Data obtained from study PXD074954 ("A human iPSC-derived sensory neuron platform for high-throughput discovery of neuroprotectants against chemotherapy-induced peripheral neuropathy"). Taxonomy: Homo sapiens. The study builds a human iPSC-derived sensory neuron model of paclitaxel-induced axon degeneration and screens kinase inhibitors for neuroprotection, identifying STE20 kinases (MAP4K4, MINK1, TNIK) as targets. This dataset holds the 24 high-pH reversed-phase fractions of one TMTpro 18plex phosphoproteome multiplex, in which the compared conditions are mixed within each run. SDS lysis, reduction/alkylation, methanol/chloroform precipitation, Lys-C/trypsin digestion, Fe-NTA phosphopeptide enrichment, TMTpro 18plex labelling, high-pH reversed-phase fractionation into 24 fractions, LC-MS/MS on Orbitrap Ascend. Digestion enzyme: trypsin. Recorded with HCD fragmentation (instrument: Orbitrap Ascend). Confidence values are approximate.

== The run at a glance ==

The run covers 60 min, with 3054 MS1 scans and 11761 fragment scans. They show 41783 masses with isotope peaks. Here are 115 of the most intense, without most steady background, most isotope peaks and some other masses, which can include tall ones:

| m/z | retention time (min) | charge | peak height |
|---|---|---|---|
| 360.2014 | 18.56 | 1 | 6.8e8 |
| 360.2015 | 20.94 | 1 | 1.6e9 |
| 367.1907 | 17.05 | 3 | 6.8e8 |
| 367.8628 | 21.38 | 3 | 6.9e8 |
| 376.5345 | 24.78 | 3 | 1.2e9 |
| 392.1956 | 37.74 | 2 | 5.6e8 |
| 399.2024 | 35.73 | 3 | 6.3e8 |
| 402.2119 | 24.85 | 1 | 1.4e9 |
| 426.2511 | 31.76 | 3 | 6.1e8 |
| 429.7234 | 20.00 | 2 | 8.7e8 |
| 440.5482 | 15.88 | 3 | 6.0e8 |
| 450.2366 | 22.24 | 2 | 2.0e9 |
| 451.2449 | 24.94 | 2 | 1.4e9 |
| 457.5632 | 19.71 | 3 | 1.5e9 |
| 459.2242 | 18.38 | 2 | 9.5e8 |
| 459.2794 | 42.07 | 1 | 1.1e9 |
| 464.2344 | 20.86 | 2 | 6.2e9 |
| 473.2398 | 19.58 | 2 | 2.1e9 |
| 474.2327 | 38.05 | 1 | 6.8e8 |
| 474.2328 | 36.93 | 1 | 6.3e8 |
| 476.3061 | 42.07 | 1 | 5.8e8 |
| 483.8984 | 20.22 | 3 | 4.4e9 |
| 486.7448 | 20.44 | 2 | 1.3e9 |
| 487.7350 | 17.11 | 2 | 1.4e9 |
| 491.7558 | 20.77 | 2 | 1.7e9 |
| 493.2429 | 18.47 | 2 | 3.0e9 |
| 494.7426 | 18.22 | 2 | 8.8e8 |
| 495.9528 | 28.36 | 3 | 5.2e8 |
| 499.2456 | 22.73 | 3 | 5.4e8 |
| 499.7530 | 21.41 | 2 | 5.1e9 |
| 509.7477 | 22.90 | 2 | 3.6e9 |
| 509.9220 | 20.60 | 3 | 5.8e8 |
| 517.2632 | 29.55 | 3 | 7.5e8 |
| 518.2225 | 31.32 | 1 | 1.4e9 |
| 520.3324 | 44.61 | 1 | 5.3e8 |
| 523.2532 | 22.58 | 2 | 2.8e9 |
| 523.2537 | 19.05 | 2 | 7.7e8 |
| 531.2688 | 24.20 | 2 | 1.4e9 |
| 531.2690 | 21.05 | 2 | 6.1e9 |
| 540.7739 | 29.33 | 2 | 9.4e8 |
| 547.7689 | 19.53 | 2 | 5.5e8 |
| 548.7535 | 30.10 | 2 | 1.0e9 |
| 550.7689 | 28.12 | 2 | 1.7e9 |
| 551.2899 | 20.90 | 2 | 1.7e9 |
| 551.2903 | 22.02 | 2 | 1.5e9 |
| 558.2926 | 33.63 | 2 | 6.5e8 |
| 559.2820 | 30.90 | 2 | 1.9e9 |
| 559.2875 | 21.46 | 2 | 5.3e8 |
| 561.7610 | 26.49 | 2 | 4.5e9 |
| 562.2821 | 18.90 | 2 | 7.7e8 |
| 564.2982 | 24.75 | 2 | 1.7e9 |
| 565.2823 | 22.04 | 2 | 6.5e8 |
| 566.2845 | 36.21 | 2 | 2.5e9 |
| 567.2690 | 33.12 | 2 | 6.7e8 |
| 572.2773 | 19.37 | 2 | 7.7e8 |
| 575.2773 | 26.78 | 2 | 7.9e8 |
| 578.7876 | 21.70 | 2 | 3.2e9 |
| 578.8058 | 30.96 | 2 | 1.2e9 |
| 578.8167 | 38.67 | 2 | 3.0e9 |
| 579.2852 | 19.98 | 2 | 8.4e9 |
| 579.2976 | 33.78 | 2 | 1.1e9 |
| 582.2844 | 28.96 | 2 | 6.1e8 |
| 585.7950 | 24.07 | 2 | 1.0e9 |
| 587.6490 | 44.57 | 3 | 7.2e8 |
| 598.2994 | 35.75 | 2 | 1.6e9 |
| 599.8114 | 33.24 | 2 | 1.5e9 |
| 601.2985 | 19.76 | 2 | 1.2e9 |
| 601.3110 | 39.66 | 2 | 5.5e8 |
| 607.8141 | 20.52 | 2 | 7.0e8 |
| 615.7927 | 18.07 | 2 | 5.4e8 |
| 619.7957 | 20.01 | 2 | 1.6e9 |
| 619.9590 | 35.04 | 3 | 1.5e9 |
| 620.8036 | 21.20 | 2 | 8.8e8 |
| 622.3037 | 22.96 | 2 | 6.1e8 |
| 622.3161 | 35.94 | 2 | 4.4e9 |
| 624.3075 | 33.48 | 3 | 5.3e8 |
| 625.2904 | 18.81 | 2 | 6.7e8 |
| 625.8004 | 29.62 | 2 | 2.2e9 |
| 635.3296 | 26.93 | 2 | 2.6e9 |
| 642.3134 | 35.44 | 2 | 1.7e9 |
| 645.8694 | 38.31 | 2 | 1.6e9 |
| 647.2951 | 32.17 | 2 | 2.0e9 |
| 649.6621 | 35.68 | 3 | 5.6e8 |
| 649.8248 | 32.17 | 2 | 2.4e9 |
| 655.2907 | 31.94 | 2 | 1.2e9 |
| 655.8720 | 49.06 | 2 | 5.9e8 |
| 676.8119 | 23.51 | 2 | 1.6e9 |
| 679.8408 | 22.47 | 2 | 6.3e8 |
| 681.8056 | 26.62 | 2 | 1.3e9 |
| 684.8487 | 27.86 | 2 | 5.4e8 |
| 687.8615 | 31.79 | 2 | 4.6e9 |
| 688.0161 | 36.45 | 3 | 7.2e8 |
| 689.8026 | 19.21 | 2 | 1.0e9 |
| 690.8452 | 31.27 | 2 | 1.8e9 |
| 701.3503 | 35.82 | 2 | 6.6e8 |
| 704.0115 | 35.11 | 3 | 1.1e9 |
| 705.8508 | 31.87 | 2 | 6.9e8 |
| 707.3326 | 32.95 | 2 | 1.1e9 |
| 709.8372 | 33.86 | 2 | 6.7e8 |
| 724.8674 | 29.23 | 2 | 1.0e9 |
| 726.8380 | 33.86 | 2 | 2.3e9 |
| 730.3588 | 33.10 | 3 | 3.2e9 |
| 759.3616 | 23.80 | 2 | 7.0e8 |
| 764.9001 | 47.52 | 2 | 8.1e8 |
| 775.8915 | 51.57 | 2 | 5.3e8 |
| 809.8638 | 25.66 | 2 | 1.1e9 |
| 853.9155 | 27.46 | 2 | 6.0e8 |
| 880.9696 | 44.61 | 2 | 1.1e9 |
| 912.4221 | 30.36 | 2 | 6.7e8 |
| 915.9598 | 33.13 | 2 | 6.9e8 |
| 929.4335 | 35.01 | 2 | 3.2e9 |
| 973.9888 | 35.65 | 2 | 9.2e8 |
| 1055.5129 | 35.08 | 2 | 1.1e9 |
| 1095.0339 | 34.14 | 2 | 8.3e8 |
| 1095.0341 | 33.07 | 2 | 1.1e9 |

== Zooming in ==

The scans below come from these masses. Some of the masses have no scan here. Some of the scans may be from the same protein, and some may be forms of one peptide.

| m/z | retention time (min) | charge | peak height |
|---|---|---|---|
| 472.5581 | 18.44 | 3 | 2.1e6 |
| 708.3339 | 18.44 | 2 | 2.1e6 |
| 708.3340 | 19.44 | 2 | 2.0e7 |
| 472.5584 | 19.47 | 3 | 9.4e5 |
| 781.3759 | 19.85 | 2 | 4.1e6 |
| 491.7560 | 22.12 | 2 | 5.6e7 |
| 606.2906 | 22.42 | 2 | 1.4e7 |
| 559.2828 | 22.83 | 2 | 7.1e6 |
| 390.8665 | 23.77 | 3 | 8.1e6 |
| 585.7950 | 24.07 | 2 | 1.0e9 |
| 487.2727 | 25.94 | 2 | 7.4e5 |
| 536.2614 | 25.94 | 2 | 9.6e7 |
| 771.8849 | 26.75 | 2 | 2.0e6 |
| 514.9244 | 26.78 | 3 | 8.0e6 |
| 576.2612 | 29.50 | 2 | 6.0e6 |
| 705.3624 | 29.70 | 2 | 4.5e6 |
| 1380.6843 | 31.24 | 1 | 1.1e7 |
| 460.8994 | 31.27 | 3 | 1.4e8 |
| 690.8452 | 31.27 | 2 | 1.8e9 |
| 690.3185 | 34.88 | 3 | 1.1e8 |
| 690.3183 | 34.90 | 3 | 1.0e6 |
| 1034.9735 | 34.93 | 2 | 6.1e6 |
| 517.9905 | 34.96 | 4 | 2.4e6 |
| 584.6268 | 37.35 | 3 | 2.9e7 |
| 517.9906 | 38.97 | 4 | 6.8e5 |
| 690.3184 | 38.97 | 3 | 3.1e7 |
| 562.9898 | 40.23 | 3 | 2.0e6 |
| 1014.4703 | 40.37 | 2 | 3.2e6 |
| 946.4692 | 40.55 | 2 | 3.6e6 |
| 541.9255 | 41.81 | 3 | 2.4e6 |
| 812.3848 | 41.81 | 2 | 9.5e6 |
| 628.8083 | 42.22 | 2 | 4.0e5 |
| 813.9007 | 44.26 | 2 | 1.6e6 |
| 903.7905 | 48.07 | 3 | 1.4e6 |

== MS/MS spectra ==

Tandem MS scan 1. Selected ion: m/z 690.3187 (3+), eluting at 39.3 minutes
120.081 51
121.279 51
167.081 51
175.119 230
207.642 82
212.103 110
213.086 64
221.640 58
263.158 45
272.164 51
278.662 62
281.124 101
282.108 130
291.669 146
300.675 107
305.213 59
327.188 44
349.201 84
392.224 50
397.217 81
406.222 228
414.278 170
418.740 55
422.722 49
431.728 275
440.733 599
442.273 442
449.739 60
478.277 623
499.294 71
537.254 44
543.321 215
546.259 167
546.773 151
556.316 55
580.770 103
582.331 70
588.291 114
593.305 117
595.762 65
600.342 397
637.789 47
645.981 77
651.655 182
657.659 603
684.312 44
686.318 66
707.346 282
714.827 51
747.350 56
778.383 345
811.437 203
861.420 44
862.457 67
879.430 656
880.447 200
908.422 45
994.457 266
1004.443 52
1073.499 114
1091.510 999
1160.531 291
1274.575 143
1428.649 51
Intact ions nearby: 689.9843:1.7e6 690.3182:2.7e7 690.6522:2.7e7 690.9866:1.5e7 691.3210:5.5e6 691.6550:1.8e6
Proposed sequence: (+304.21)-HTGPNS(+79.97)PDTANDGFVR, very strong
Protein: Heterogeneous nuclear ribonucleoprotein H (HNRNPH1, P31943) (or a close relative)
Annotated peaks: Imm-F at 120.081, y1 at 175.119, int PN at 212.103, int PD at 213.086, b1++ at 221.640, b2-H2O++ at 263.158, b2++ at 272.164, b3-H2O++ at 291.669, b3++ at 300.675, cleaved tag at 305.213, b4++ at 349.201, b5-H2O++ at 397.217, b5++ at 406.222, a1 at 414.278, b6-H3PO4++ at 440.733, b1 at 442.273, y4 at 478.277, y10-H2O++ at 537.254, b2 at 543.321, y10++ at 546.259, b8-H3PO4++ at 546.773, y11-H3PO4++ at 580.770, b3-H2O at 582.331, y5 at 593.305, b8++ at 595.762, b3 at 600.342, y12-H3PO4++ at 637.789, parent-H3PO4+++ at 657.659, parent-H2O+++ at 684.312, y13-H3PO4++ at 686.318, y6 at 707.346, y14-H3PO4++ at 714.827, b12-H3PO4++ at 747.350, y7 at 778.383, b5 at 811.437, y8-H2O at 861.420, y8 at 879.430, y9 at 994.457, y10-H2O at 1073.499, y10 at 1091.510, y11-H3PO4 at 1160.531, y12-H3PO4 at 1274.575, y14-H3PO4 at 1428.649

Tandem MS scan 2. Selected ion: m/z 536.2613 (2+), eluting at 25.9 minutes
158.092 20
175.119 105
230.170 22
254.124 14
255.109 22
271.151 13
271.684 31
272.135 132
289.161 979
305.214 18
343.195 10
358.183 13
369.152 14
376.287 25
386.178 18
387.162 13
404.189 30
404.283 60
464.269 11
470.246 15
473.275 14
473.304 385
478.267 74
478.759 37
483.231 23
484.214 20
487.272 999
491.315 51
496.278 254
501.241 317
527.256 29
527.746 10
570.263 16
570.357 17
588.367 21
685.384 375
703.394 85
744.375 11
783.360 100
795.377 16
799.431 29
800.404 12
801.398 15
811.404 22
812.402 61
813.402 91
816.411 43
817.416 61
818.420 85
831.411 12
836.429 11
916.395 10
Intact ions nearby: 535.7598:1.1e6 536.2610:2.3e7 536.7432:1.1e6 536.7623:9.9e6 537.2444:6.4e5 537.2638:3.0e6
Proposed sequence: no confident match

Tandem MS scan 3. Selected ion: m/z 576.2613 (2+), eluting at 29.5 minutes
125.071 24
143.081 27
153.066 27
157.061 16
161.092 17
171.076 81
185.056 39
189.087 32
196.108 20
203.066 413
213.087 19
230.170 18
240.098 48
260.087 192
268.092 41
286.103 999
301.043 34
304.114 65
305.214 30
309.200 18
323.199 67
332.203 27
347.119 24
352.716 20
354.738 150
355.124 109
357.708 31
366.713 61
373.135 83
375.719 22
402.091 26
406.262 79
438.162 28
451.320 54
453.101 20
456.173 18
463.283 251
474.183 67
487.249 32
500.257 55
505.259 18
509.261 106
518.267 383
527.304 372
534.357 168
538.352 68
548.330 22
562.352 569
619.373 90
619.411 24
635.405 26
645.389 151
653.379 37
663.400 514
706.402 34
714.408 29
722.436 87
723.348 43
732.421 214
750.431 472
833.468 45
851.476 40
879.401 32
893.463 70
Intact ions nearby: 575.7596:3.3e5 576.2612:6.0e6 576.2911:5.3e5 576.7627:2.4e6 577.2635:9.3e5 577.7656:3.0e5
Proposed sequence: (+304.21)-TGVTSTS(+79.97)D, very strong
Protein: PC4 and SFRS1-interacting protein (PSIP1, O75475)
Annotated peaks: int TS-CO at 161.092, int TS-H2O at 171.076, int TS at 189.087, y2-H3PO4 at 203.066, y2 at 301.043, y3-H3PO4 at 304.114, cleaved tag at 305.214, y3 at 402.091, b1 at 406.262, b2 at 463.283, a3 at 534.357, b3 at 562.352, a4 at 635.405, b4-H2O at 645.389, b4 at 663.400, a5 at 722.436, b5-H2O at 732.421, b5 at 750.431, b6-H2O at 833.468, b6 at 851.476

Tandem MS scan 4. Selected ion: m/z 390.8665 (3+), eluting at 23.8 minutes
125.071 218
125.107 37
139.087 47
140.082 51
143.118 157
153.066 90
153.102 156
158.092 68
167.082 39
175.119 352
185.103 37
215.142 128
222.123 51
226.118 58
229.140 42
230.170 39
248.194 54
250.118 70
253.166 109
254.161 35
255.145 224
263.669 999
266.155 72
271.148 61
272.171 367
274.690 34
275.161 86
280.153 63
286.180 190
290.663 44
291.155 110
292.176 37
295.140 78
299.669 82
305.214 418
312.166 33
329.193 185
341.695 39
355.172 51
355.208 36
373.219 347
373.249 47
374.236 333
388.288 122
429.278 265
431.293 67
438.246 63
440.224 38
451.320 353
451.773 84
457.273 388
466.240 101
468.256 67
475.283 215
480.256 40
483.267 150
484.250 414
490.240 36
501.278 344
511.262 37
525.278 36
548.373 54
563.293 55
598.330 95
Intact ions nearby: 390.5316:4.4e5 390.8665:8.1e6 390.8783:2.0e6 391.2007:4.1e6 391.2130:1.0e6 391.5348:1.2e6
Proposed sequence: (+304.21)-S(+79.97)TPQTPR, moderate; (+304.21)-ST(+79.97)PQTPR, very weak
Too few site-determining ions to place the modification firmly.
Protein: GAS2-like protein 1 (GAS2L1, Q99501)
Annotated peaks for the first candidate: y1-NH3 at 158.092, y1 at 175.119, y2-H2O at 254.161, y2-NH3 at 255.145, y2 at 272.171, y5-H2O++ at 290.663, y5-NH3++ at 291.155, y5++ at 299.669, cleaved tag at 305.214, y3-H2O at 355.208, y3 at 373.219, b2-H3PO4 at 475.283, y4-H2O at 483.267, y4-NH3 at 484.250, y4 at 501.278, y5 at 598.330

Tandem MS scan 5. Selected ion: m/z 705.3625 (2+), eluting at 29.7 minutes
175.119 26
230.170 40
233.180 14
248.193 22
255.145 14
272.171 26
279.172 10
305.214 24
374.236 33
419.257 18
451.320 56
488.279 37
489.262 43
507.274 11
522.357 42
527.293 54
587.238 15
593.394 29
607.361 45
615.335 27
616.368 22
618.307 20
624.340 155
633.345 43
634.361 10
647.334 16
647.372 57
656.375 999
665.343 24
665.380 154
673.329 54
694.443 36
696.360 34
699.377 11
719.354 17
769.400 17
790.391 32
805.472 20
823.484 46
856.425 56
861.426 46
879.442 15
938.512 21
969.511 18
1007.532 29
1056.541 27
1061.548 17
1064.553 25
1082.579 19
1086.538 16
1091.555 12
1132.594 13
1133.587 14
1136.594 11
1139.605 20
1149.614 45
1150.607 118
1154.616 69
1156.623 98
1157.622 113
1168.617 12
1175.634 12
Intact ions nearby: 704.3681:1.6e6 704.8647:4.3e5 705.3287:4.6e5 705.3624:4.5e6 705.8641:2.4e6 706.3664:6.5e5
Proposed sequence: (+304.21)-S(+79.97)DETAAK(+304.21), very strong
Protein: Heat shock protein beta-1 (HSPB1, P04792)
Annotated peaks: cleaved tag at 305.214, y1 at 451.320, b2-H3PO4 at 489.262, y2 at 522.357, b2 at 587.238, y3 at 593.394, b3-H3PO4 at 618.307, parent-H3PO4++ at 656.375, y4 at 694.443, parent-H2O++ at 696.360, b4-H3PO4 at 719.354, b5-H3PO4 at 790.391, y5-H2O at 805.472, y5 at 823.484, b6-H3PO4 at 861.426, y6 at 938.512

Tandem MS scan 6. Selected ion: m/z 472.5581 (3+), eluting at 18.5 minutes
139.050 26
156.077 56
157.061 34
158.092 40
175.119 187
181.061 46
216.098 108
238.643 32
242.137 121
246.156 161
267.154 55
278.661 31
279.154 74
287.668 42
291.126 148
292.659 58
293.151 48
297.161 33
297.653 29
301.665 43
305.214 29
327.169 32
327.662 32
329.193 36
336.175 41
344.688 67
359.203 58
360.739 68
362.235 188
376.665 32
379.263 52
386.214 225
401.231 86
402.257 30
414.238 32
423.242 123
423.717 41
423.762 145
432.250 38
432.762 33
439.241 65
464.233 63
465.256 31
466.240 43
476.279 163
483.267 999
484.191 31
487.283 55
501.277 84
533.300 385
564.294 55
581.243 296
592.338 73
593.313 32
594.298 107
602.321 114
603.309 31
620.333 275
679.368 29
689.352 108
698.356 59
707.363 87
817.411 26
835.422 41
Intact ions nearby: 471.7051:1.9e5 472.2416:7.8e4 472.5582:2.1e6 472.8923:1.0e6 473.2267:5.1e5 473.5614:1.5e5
Proposed sequence: (+304.21)-GNGSSQPGT(+79.97)AR, very strong
Protein: Ras-related protein Rab-21 (RAB21, Q9UL25)
Annotated peaks: y1-NH3 at 158.092, y1 at 175.119, int SQ at 216.098, y5-H3PO4++ at 242.137, y2 at 246.156, y5++ at 291.126, cleaved tag at 305.214, y3-H3PO4 at 329.193, b1 at 362.235, y4-H3PO4 at 386.214, b2 at 476.279, y5-H3PO4 at 483.267, y4 at 484.191, b3 at 533.300, y5 at 581.243, a4 at 592.338, b4-H2O at 602.321, b4-NH3 at 603.309, b4 at 620.333, a5 at 679.368, b5-H2O at 689.352, y7-H3PO4 at 698.356, b5 at 707.363, b6-H2O at 817.411, b6 at 835.422

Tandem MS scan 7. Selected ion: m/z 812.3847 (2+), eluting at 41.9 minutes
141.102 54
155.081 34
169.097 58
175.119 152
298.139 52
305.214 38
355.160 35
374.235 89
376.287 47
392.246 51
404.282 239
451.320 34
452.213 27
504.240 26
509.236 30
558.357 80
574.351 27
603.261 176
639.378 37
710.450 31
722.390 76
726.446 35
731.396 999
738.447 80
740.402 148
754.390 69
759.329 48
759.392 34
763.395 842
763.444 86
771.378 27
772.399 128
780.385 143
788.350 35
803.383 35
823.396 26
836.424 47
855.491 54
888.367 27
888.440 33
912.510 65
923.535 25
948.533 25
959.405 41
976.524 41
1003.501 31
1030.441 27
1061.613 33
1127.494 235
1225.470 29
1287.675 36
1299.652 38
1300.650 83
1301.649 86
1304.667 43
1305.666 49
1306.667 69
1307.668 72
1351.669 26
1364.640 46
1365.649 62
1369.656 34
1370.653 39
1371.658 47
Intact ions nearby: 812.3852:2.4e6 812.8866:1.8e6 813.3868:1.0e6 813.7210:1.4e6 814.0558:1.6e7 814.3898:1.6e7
Proposed sequence: (+304.21)-SLS(+79.97)ESSVIM(+15.99)DR, strong; (+304.21)-S(+79.97)LSESSVIM(+15.99)DR, very weak
Too few site-determining ions to place the modification firmly.
Protein: Zinc finger protein 106 (ZNF106, Q9H2Y7)
Annotated peaks for the first candidate: y1 at 175.119, cleaved tag at 305.214, b1 at 392.246, b3-H3PO4 at 574.351, parent-H3PO4++ at 763.395, parent-CH4SO++ at 780.385, parent-H2O++ at 803.383, y7 at 823.396, y8-CH4SO at 888.440, b7-H3PO4 at 976.524, b10-H3PO4 at 1351.669

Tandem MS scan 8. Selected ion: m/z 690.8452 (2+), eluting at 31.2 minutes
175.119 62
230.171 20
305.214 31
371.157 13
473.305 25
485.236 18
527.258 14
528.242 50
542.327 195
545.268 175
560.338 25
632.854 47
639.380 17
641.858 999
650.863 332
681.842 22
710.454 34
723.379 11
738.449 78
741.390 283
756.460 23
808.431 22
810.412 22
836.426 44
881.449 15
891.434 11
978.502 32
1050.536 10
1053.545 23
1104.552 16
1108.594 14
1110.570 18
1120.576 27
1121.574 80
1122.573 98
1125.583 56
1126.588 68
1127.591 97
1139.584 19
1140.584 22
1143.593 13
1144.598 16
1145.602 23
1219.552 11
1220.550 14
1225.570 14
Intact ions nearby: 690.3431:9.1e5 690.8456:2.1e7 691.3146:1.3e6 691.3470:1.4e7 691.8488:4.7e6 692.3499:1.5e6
Proposed sequence: (+304.21)-PAS(+79.97)PVPGSER, very strong
Protein: GAS2-like protein 1 (GAS2L1, Q99501)
Annotated peaks: y1 at 175.119, cleaved tag at 305.214, int PGSE at 371.157, b2 at 473.305, y5-H2O at 527.258, y5-NH3 at 528.242, b3-H3PO4 at 542.327, y5 at 545.268, b4-H3PO4 at 639.380, parent-H3PO4++ at 641.858, parent-H2O++ at 681.842, y7-H2O at 723.379, b5-H3PO4 at 738.449, y7 at 741.390, a5 at 808.431, y8-H3PO4 at 810.412, b5 at 836.426, y9-H3PO4 at 881.449, b9-H3PO4 at 1108.594

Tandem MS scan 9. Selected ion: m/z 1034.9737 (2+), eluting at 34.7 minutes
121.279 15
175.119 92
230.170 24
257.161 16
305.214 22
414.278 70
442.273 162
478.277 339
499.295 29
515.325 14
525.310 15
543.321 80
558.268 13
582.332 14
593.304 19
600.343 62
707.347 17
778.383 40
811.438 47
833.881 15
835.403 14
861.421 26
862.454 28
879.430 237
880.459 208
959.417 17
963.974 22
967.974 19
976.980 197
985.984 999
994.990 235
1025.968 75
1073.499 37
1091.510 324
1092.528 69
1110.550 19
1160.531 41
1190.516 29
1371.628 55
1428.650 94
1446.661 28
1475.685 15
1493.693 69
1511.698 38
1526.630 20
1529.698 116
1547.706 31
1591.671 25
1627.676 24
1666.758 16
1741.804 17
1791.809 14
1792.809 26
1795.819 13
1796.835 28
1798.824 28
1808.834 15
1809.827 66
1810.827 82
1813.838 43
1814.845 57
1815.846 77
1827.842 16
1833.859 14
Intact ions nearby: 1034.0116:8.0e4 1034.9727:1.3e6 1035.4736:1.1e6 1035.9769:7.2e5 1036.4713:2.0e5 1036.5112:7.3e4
Same neutral mass as scan 1, in a different charge state, but 5 min earlier. Shared peaks include that scan's b5, y1, y4, y5, y6, y7, y8 and y10.
Proposed sequence: (+304.21)-HTGPNS(+79.97)PDTANDGFVR, very strong
Protein: Heterogeneous nuclear ribonucleoprotein H (HNRNPH1, P31943) (or a close relative)
Annotated peaks: y1 at 175.119, y2-NH3 at 257.161, cleaved tag at 305.214, a1 at 414.278, b1 at 442.273, y4 at 478.277, a2 at 515.325, b2-H2O at 525.310, b2 at 543.321, b3-H2O at 582.332, y5 at 593.304, b3 at 600.343, y6 at 707.347, y7 at 778.383, b5 at 811.438, y8-H2O at 861.421, y8 at 879.430, b6-H3PO4 at 880.459, parent-H3PO4++ at 985.984, parent-H2O++ at 1025.968, y10-H2O at 1073.499, y10 at 1091.510, y11-H3PO4 at 1160.531, b8 at 1190.516, y13-H3PO4 at 1371.628, y14-H3PO4 at 1428.650, b12-H3PO4 at 1493.693, y14 at 1526.630, y15-H3PO4 at 1529.698, b12 at 1591.671, y15 at 1627.676

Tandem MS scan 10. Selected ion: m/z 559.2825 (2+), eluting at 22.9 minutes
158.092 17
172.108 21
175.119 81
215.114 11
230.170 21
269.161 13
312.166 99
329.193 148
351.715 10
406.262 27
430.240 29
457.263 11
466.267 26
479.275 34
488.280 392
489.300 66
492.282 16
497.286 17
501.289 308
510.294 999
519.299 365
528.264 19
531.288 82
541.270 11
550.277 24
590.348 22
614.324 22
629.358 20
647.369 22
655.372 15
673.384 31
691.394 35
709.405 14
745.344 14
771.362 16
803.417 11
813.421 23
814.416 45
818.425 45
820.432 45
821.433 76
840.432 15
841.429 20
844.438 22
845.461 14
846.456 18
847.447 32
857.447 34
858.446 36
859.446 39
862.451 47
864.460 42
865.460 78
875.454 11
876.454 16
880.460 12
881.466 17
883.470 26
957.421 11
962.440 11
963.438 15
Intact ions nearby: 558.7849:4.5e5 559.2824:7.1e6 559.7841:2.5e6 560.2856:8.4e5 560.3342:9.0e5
Proposed sequence: (+304.21)-TT(+79.97)TTPGR, strong
Protein: High mobility group protein HMG-I/HMG-Y (HMGA1, P17096)
Annotated peaks: y1-NH3 at 158.092, y1 at 175.119, y2-NH3 at 215.114, y3-NH3 at 312.166, y3 at 329.193, b1 at 406.262, y4 at 430.240, b2-H3PO4 at 489.300, parent-H3PO4++ at 510.294, y5 at 531.288, parent-H2O++ at 550.277, b3-H3PO4 at 590.348, y6-H3PO4 at 614.324, b4-H3PO4 at 691.394, b4-H2O at 771.362, b6-H3PO4 at 845.461

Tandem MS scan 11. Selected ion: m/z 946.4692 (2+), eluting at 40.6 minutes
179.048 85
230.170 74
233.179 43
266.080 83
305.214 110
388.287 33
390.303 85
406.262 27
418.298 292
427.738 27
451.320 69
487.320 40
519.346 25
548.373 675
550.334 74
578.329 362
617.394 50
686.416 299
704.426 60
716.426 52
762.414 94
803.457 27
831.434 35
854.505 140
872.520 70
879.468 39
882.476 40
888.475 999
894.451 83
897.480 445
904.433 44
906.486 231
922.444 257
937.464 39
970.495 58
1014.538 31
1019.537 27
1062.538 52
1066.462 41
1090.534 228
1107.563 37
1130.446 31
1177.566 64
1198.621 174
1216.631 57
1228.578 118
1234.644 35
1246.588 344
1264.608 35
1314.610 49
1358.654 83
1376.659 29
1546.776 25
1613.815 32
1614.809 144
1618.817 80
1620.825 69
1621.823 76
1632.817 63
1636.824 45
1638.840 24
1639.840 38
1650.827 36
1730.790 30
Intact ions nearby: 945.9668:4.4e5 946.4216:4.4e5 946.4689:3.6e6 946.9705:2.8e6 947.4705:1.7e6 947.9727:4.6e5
Proposed sequence: (+304.21)-LC(+57.02)PSC(+57.02)PASS(+79.97)PK(+304.21), very strong
Protein: Insulin receptor substrate 2 (IRS2, Q9Y4H2)
Annotated peaks: cleaved tag at 305.214, a1 at 390.303, b1 at 418.298, y1 at 451.320, y2 at 548.373, a2 at 550.334, b2 at 578.329, y3-H3PO4 at 617.394, y4-H3PO4 at 704.426, b4 at 762.414, y6-H3PO4 at 872.520, a5 at 894.451, parent-H3PO4++ at 897.480, b5-H2O at 904.433, b5 at 922.444, parent-H2O++ at 937.464, y6 at 970.495, a7 at 1062.538, b7 at 1090.534, b8 at 1177.566, y9-H3PO4 at 1216.631, b9-H3PO4 at 1246.588, y9 at 1314.610, y10-H3PO4 at 1376.659

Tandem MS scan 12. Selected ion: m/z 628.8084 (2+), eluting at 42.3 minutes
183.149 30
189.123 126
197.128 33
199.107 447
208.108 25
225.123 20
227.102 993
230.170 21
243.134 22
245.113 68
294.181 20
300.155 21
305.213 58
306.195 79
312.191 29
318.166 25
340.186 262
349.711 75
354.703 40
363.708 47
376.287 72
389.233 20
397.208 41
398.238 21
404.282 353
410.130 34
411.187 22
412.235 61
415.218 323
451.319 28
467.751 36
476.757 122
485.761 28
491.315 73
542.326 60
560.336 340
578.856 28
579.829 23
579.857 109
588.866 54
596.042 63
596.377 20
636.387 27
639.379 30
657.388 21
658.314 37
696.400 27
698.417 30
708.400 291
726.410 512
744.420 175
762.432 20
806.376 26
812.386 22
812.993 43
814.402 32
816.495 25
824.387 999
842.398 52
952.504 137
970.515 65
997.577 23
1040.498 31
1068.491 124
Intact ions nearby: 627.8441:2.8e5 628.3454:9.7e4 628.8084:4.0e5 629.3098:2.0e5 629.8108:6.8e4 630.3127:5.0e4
Proposed sequence: (+304.21)-VSS(+79.97)PSPELG, very strong
Protein: GAS2-like protein 1 (GAS2L1, Q99501)
Annotated peaks: y2 at 189.123, int PE-CO at 199.107, int EL-H2O at 225.123, int PE at 227.102, int EL at 243.134, y3-H2O at 300.155, cleaved tag at 305.213, y3 at 318.166, int PEL at 340.186, a1 at 376.287, y4-H2O at 397.208, b1 at 404.282, int PSPE at 411.187, y4 at 415.218, b2 at 491.315, b3-H3PO4 at 560.336, b4-H3PO4 at 657.388, b3 at 658.314, b5-H3PO4 at 744.420, a5 at 814.402, b5-H2O at 824.387, b5 at 842.398, b7-H3PO4 at 970.515, a7 at 1040.498, b7 at 1068.491

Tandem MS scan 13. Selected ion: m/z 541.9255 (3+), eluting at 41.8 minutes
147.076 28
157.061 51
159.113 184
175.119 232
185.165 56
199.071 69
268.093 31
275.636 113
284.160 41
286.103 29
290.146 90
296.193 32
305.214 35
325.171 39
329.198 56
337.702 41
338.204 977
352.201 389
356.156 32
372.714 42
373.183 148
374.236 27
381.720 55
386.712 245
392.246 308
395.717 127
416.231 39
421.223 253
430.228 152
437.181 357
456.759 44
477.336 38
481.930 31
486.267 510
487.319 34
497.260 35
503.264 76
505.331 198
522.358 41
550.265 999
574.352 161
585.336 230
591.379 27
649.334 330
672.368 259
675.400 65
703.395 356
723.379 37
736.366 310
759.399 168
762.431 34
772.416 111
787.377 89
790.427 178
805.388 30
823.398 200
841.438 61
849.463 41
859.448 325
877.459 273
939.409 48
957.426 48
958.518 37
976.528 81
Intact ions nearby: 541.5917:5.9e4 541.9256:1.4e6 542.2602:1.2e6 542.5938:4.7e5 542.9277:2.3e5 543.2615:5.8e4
The same neutral mass as scan 7, in a different charge state and at about the same time. Shared peaks include scan 7's b1, y1 and y7.
Proposed sequence: (+304.21)-SLS(+79.97)ESSVIM(+15.99)DR, very strong
Protein: Zinc finger protein 106 (ZNF106, Q9H2Y7)
Annotated peaks: y1 at 175.119, y4++ at 275.636, y2 at 290.146, cleaved tag at 305.214, y5++ at 325.171, y3-CH4SO at 373.183, b1 at 392.246, y3 at 437.181, a2 at 477.336, y4-CH4SO at 486.267, b2-H2O at 487.319, b2 at 505.331, y4 at 550.265, b3-H3PO4 at 574.352, y5-CH4SO at 585.336, y5 at 649.334, y6-CH4SO at 672.368, b4-H3PO4 at 703.395, y6 at 736.366, y7-CH4SO at 759.399, b5-H3PO4 at 790.427, y7-H2O at 805.388, y7 at 823.398, b6-H3PO4 at 877.459, b6-H2O at 957.426, b7-H3PO4 at 976.528

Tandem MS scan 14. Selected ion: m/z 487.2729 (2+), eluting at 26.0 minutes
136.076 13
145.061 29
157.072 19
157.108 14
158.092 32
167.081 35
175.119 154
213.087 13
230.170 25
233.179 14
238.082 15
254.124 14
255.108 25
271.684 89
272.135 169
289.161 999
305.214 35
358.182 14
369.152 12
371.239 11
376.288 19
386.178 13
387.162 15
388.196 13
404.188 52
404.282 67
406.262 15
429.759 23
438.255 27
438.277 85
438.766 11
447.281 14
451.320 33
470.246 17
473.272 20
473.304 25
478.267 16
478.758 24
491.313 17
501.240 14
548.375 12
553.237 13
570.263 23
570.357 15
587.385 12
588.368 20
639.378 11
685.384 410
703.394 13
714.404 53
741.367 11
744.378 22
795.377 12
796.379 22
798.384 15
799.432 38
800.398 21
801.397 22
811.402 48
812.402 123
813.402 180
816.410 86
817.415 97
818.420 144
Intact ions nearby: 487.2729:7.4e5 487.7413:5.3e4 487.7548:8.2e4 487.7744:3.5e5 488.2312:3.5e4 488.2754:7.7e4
Proposed sequence: no confident match

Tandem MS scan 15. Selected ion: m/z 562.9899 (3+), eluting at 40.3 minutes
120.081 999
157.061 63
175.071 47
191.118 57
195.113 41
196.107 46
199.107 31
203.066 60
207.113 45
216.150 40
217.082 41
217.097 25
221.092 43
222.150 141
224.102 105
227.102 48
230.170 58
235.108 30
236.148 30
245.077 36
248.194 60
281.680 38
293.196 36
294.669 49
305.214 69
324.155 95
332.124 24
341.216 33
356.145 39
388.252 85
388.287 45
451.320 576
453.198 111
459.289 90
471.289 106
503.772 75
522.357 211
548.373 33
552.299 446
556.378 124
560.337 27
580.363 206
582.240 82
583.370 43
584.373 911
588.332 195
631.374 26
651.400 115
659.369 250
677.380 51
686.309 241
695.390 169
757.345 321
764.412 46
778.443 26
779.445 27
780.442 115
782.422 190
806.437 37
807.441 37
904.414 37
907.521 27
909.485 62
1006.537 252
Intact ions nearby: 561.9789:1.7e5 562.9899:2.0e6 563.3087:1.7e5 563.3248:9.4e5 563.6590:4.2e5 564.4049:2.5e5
Proposed sequence: (+304.21)-S(-18.01)PLPPEEEAK(+304.21), strong
Protein: Heterogeneous nuclear ribonucleoprotein U-like protein 2 (HNRNPUL2, Q1KMD3)
Annotated peaks: cleaved tag at 305.214, int PPE at 324.155, int PEE at 356.145, y1 at 451.320, int PPEE at 453.198, b2 at 471.289, y6++ at 503.772, y2 at 522.357, y7++ at 552.299, a3 at 556.378, int PPEEE at 582.240, b3 at 584.373, y3 at 651.400, y4 at 780.442, b6 at 907.521, y5 at 909.485, y6 at 1006.537

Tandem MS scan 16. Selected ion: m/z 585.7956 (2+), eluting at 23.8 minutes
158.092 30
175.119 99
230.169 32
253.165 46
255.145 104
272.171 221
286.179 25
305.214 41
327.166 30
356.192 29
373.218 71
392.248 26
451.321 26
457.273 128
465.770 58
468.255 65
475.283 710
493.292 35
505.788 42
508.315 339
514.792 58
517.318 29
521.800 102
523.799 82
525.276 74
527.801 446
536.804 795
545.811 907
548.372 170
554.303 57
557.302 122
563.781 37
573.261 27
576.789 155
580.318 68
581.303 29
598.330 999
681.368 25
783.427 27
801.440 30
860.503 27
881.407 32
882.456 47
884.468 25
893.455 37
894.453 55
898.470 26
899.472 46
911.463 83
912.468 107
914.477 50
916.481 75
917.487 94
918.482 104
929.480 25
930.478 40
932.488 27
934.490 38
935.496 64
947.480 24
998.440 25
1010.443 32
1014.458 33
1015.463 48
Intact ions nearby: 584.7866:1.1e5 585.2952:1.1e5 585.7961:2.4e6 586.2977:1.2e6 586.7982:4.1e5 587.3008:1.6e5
Proposed sequence: (+304.21)-ST(+79.97)PQTPR, very strong
Protein: GAS2-like protein 1 (GAS2L1, Q99501)
Annotated peaks: y1-NH3 at 158.092, y1 at 175.119, y2-NH3 at 255.145, y2 at 272.171, cleaved tag at 305.214, int PQT at 327.166, y3-NH3 at 356.192, y3 at 373.218, b1 at 392.248, b2-H3PO4 at 475.283, parent-H3PO4++ at 536.804, b2 at 573.261, parent-H2O++ at 576.789, y5-H2O at 580.318, y5-NH3 at 581.303, y5 at 598.330, y6-H3PO4 at 681.368, b5-H3PO4 at 801.440, b5-H2O at 881.407

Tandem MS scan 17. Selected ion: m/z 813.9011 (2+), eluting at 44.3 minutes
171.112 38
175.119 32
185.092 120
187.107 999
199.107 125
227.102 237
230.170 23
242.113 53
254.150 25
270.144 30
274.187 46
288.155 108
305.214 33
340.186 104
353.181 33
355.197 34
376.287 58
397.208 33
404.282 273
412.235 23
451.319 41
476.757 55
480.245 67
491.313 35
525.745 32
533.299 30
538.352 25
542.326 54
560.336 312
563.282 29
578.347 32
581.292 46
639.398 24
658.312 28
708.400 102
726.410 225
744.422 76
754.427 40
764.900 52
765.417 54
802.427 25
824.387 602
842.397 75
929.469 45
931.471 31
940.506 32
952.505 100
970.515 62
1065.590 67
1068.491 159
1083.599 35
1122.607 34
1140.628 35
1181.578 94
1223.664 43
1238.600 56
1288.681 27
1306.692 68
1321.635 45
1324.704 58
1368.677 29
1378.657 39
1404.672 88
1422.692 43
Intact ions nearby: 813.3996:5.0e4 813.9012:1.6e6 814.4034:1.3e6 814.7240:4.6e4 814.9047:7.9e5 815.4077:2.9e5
Against scan 12, this peptide measures about 370.19 Da heavier. The peaks in common include that scan's b1, b2, b3, b5 and b7.
Proposed sequence: (+304.21)-VSS(+79.97)PSPELGTTPA, strong
Protein: GAS2-like protein 1 (GAS2L1, Q99501)
Annotated peaks: int LG at 171.112, int PS at 185.092, y2 at 187.107, int TP at 199.107, int PE at 227.102, y3-H2O at 270.144, y3 at 288.155, cleaved tag at 305.214, int PEL at 340.186, a1 at 376.287, int PELG at 397.208, b1 at 404.282, b2 at 491.313, b3-H3PO4 at 560.336, int PSPELG at 581.292, b3 at 658.312, b5-H3PO4 at 744.422, b5-H2O at 824.387, b5 at 842.397, b7-H3PO4 at 970.515, b7 at 1068.491, b8-H3PO4 at 1083.599, b9-H3PO4 at 1140.628, b8 at 1181.578, b9 at 1238.600, b10-H2O at 1321.635, b11-H2O at 1422.692

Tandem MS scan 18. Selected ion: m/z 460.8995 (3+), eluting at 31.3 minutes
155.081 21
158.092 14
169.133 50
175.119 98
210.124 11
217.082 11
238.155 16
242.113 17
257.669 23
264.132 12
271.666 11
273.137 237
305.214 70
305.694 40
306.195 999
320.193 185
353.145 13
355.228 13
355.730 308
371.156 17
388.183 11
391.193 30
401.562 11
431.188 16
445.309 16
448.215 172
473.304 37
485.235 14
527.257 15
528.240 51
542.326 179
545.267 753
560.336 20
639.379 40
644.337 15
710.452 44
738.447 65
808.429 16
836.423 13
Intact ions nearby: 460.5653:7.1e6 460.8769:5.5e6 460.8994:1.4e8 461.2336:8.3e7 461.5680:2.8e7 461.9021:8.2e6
The same neutral mass as scan 8, at another charge and at about the same time. Shared peaks include scan 8's b2, b5, y1 and y5.
Proposed sequence: (+304.21)-PAS(+79.97)PVPGSER, very strong
Protein: GAS2-like protein 1 (GAS2L1, Q99501)
Annotated peaks: int PG at 155.081, y1-NH3 at 158.092, y1 at 175.119, int SE at 217.082, int PGS at 242.113, y5-H2O++ at 264.132, y5++ at 273.137, cleaved tag at 305.214, int PGSE at 371.156, y3 at 391.193, y4-NH3 at 431.188, a2 at 445.309, y4 at 448.215, b2 at 473.304, y5-H2O at 527.257, y5-NH3 at 528.240, b3-H3PO4 at 542.326, y5 at 545.267, b4-H3PO4 at 639.379, y6 at 644.337, b5-H3PO4 at 738.447, a5 at 808.429, b5 at 836.423

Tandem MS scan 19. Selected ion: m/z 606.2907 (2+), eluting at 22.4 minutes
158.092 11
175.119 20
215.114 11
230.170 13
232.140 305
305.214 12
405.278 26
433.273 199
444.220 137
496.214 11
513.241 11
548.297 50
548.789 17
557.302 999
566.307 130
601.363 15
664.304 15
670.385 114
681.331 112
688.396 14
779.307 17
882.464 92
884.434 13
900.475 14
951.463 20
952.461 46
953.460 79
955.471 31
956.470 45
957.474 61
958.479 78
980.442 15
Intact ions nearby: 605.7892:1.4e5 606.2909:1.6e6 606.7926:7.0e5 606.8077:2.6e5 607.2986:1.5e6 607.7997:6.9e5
Proposed sequence: (+304.21)-QPAS(+79.97)PDGR, very strong
Protein: Arginine-glutamic acid dipeptide repeats protein (RERE, Q9P2R6)
Annotated peaks: y1-NH3 at 158.092, y1 at 175.119, y2-NH3 at 215.114, y2 at 232.140, cleaved tag at 305.214, a1 at 405.278, b1 at 433.273, y4 at 444.220, y5-H3PO4 at 513.241, parent-H3PO4++ at 557.302, b3 at 601.363, b4-H3PO4 at 670.385, y7-H3PO4 at 681.331, y7 at 779.307, b6-H3PO4 at 882.464, b6 at 980.442

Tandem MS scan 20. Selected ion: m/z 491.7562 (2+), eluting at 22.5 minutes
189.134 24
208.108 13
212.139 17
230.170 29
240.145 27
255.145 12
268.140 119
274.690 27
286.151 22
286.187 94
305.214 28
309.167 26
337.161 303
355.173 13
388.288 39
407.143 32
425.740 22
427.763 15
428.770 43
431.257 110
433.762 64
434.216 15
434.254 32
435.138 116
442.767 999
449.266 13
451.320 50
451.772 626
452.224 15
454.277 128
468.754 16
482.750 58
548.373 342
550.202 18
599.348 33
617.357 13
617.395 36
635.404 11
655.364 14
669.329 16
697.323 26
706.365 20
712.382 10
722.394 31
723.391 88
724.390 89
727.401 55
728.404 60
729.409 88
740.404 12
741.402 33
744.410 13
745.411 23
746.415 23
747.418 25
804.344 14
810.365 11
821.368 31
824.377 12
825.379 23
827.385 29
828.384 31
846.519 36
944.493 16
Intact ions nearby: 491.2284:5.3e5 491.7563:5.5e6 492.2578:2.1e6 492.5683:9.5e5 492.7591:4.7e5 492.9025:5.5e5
Proposed sequence: none found

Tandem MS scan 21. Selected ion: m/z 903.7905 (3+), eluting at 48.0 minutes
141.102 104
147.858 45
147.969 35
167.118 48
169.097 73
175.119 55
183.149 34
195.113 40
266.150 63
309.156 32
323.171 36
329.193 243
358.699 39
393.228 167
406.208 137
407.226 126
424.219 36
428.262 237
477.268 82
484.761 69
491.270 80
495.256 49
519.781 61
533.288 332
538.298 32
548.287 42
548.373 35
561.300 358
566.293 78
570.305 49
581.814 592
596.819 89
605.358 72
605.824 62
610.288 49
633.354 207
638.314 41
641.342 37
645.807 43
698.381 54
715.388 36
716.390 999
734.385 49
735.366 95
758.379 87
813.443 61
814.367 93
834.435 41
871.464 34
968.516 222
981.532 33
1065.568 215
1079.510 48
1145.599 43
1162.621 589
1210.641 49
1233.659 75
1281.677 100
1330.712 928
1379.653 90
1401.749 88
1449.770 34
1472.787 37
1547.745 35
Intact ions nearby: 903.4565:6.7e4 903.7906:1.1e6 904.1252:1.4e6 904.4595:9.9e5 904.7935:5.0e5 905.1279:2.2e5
Proposed sequence: (+304.21)-GDGVT(+79.97)PPAGTAAPAPPPLSQDVPGR, very strong
Protein: Histone-lysine N-methyltransferase EHMT2 (EHMT2, Q96KQ7)
Annotated peaks: int PA-CO at 141.102, int PP-CO at 167.118, int PA at 169.097, y1 at 175.119, int PP at 195.113, int PPA at 266.150, int PPAG at 323.171, y3 at 329.193, int PPAGT at 424.219, y4 at 428.262, b2 at 477.268, y9++ at 484.761, int PPAGTA at 495.256, y10++ at 533.288, y11++ at 581.814, a4 at 605.358, b4 at 633.354, int PPLSQD at 638.314, b5-H3PO4 at 716.390, y7 at 758.379, b6-H3PO4 at 813.443, b5 at 814.367, y8 at 871.464, y9 at 968.516, b8-H3PO4 at 981.532, y10 at 1065.568, b8 at 1079.510, y11-NH3 at 1145.599, y11 at 1162.621, b11-H3PO4 at 1210.641, y12 at 1233.659, b12-H3PO4 at 1281.677, y13 at 1330.712, b12 at 1379.653, y14 at 1401.749, b14-H3PO4 at 1449.770, y15 at 1472.787, b14 at 1547.745

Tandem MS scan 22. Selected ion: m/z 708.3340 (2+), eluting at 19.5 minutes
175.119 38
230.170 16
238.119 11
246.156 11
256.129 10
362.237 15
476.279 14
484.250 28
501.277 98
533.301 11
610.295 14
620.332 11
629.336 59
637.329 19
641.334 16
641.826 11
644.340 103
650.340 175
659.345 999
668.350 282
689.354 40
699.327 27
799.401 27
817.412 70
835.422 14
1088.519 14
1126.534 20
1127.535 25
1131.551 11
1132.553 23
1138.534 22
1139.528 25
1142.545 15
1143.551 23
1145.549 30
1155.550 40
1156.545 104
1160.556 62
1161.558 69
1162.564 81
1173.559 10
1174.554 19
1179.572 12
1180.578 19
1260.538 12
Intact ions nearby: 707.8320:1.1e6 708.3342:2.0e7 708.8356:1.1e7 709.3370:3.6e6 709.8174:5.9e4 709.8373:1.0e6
The same neutral mass as scan 6, at another charge. A modification may sit on another residue here, which would move the fragments between the two sites. Recurring here: scan 6's b1, b2, b3, b4, y1 and y2.
Proposed sequence: (+304.21)-GNGSS(+79.97)QPGTAR, strong
Protein: Ras-related protein Rab-21 (RAB21, Q9UL25)
Annotated peaks: y1 at 175.119, int PGT-H2O at 238.119, y2 at 246.156, int PGT at 256.129, b1 at 362.237, b2 at 476.279, y5-NH3 at 484.250, y5 at 501.277, b3 at 533.301, b4 at 620.332, y6 at 629.336, parent-H3PO4++ at 659.345, b5-H3PO4 at 689.354, parent-H2O++ at 699.327, b6-H3PO4 at 817.412

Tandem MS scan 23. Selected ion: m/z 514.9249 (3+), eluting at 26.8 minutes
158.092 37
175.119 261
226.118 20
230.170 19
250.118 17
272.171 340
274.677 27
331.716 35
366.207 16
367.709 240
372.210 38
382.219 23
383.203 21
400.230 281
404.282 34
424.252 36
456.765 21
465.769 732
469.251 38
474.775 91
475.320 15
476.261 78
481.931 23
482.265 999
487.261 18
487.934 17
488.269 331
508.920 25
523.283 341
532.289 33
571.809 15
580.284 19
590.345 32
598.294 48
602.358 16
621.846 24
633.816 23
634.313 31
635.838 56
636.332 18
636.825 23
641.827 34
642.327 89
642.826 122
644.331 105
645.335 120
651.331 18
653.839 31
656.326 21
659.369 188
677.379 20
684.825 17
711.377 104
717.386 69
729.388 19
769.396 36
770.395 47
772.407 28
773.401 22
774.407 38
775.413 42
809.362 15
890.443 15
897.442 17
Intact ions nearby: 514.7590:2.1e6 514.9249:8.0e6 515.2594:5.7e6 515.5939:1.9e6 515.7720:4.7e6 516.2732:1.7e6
Proposed sequence: (+304.21)-SRADLES(+79.97)PQR, very strong
Protein: Krueppel-like factor 13 (KLF13, Q9Y2Y9)
Annotated peaks: y1-NH3 at 158.092, y1 at 175.119, int PQ at 226.118, b2++ at 274.677, b4++ at 367.709, y3-H2O at 382.219, y3-NH3 at 383.203, y3 at 400.230, b5++ at 424.252, y4-H3PO4 at 469.251, parent-H3PO4+++ at 482.265, parent-H2O+++ at 508.920, b7-H3PO4++ at 523.283, b8-H3PO4++ at 571.809, y5-H3PO4 at 598.294, b3-NH3 at 602.358, b9-H3PO4++ at 635.838, b9++ at 684.825, y6-H3PO4 at 711.377, b4-NH3 at 717.386, y6 at 809.362, y8-H3PO4 at 897.442

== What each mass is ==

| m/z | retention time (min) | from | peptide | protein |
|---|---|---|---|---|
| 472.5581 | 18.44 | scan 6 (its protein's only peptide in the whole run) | (+304.21)-GNGSSQPGT(+79.97)AR | RAB21 (rests on one peptide) |
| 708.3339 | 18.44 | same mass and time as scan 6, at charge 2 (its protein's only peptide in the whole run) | (+304.21)-GNGSSQPGT(+79.97)AR | RAB21 (rests on one peptide) |
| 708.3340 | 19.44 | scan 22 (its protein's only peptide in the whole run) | (+304.21)-GNGSS(+79.97)QPGTAR | RAB21 (rests on one peptide) |
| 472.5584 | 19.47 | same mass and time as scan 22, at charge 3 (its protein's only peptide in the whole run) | (+304.21)-GNGSS(+79.97)QPGTAR | RAB21 (rests on one peptide) |
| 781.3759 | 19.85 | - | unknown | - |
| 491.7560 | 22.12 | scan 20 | unknown | - |
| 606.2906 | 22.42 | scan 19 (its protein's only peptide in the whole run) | (+304.21)-QPAS(+79.97)PDGR | RERE (rests on one peptide) |
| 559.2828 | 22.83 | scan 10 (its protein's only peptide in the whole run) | (+304.21)-TT(+79.97)TTPGR | HMGA1 (rests on one peptide) |
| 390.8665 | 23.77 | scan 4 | (+304.21)-S(+79.97)TPQTPR (site uncertain) | GAS2L1 |
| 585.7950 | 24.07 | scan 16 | (+304.21)-ST(+79.97)PQTPR | GAS2L1 |
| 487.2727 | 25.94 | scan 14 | unknown | - |
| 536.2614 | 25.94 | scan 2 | unknown | - |
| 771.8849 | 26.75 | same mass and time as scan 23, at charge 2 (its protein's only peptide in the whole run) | (+304.21)-SRADLES(+79.97)PQR | KLF13 (rests on one peptide) |
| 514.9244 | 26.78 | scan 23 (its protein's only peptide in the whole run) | (+304.21)-SRADLES(+79.97)PQR | KLF13 (rests on one peptide) |
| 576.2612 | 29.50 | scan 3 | (+304.21)-TGVTSTS(+79.97)D | PSIP1 |
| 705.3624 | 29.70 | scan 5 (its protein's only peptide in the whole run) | (+304.21)-S(+79.97)DETAAK(+304.21) | HSPB1 (rests on one peptide) |
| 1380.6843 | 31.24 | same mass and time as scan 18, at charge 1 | (+304.21)-PAS(+79.97)PVPGSER | GAS2L1 |
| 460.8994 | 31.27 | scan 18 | (+304.21)-PAS(+79.97)PVPGSER | GAS2L1 |
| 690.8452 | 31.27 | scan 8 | (+304.21)-PAS(+79.97)PVPGSER | GAS2L1 |
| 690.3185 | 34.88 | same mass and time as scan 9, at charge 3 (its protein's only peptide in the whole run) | (+304.21)-HTGPNS(+79.97)PDTANDGFVR | HNRNPH1 (or a close relative) (rests on one peptide) |
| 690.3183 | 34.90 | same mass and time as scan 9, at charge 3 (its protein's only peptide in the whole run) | (+304.21)-HTGPNS(+79.97)PDTANDGFVR | HNRNPH1 (or a close relative) (rests on one peptide) |
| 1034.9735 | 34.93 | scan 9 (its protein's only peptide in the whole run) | (+304.21)-HTGPNS(+79.97)PDTANDGFVR | HNRNPH1 (or a close relative) (rests on one peptide) |
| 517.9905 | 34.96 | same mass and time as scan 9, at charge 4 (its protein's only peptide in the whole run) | (+304.21)-HTGPNS(+79.97)PDTANDGFVR | HNRNPH1 (or a close relative) (rests on one peptide) |
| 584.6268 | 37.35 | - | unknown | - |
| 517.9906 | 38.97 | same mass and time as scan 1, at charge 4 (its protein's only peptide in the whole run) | (+304.21)-HTGPNS(+79.97)PDTANDGFVR | HNRNPH1 (or a close relative) (rests on one peptide) |
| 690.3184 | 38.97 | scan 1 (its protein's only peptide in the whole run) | (+304.21)-HTGPNS(+79.97)PDTANDGFVR | HNRNPH1 (or a close relative) (rests on one peptide) |
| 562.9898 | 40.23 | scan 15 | (+304.21)-S(-18.01)PLPPEEEAK(+304.21) | HNRNPUL2 |
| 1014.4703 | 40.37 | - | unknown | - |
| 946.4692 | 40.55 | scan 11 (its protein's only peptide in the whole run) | (+304.21)-LC(+57.02)PSC(+57.02)PASS(+79.97)PK(+304.21) | IRS2 (rests on one peptide) |
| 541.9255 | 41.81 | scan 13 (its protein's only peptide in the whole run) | (+304.21)-SLS(+79.97)ESSVIM(+15.99)DR | ZNF106 (rests on one peptide) |
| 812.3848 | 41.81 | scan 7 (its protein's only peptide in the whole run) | (+304.21)-SLS(+79.97)ESSVIM(+15.99)DR (site uncertain) | ZNF106 (rests on one peptide) |
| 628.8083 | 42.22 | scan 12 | (+304.21)-VSS(+79.97)PSPELG | GAS2L1 |
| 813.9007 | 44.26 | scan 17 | (+304.21)-VSS(+79.97)PSPELGTTPA | GAS2L1 |
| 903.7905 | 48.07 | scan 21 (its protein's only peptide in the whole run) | (+304.21)-GDGVT(+79.97)PPAGTAAPAPPPLSQDVPGR | EHMT2 (rests on one peptide) |

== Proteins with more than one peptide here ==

- Scans 4, 8, 12, 16, 17 and 18: 4 peptides of GAS2-like protein 1 (GAS2L1, Q99501). These scans cover residues 304-313, 470-476 and 488-500 of its 681 residues.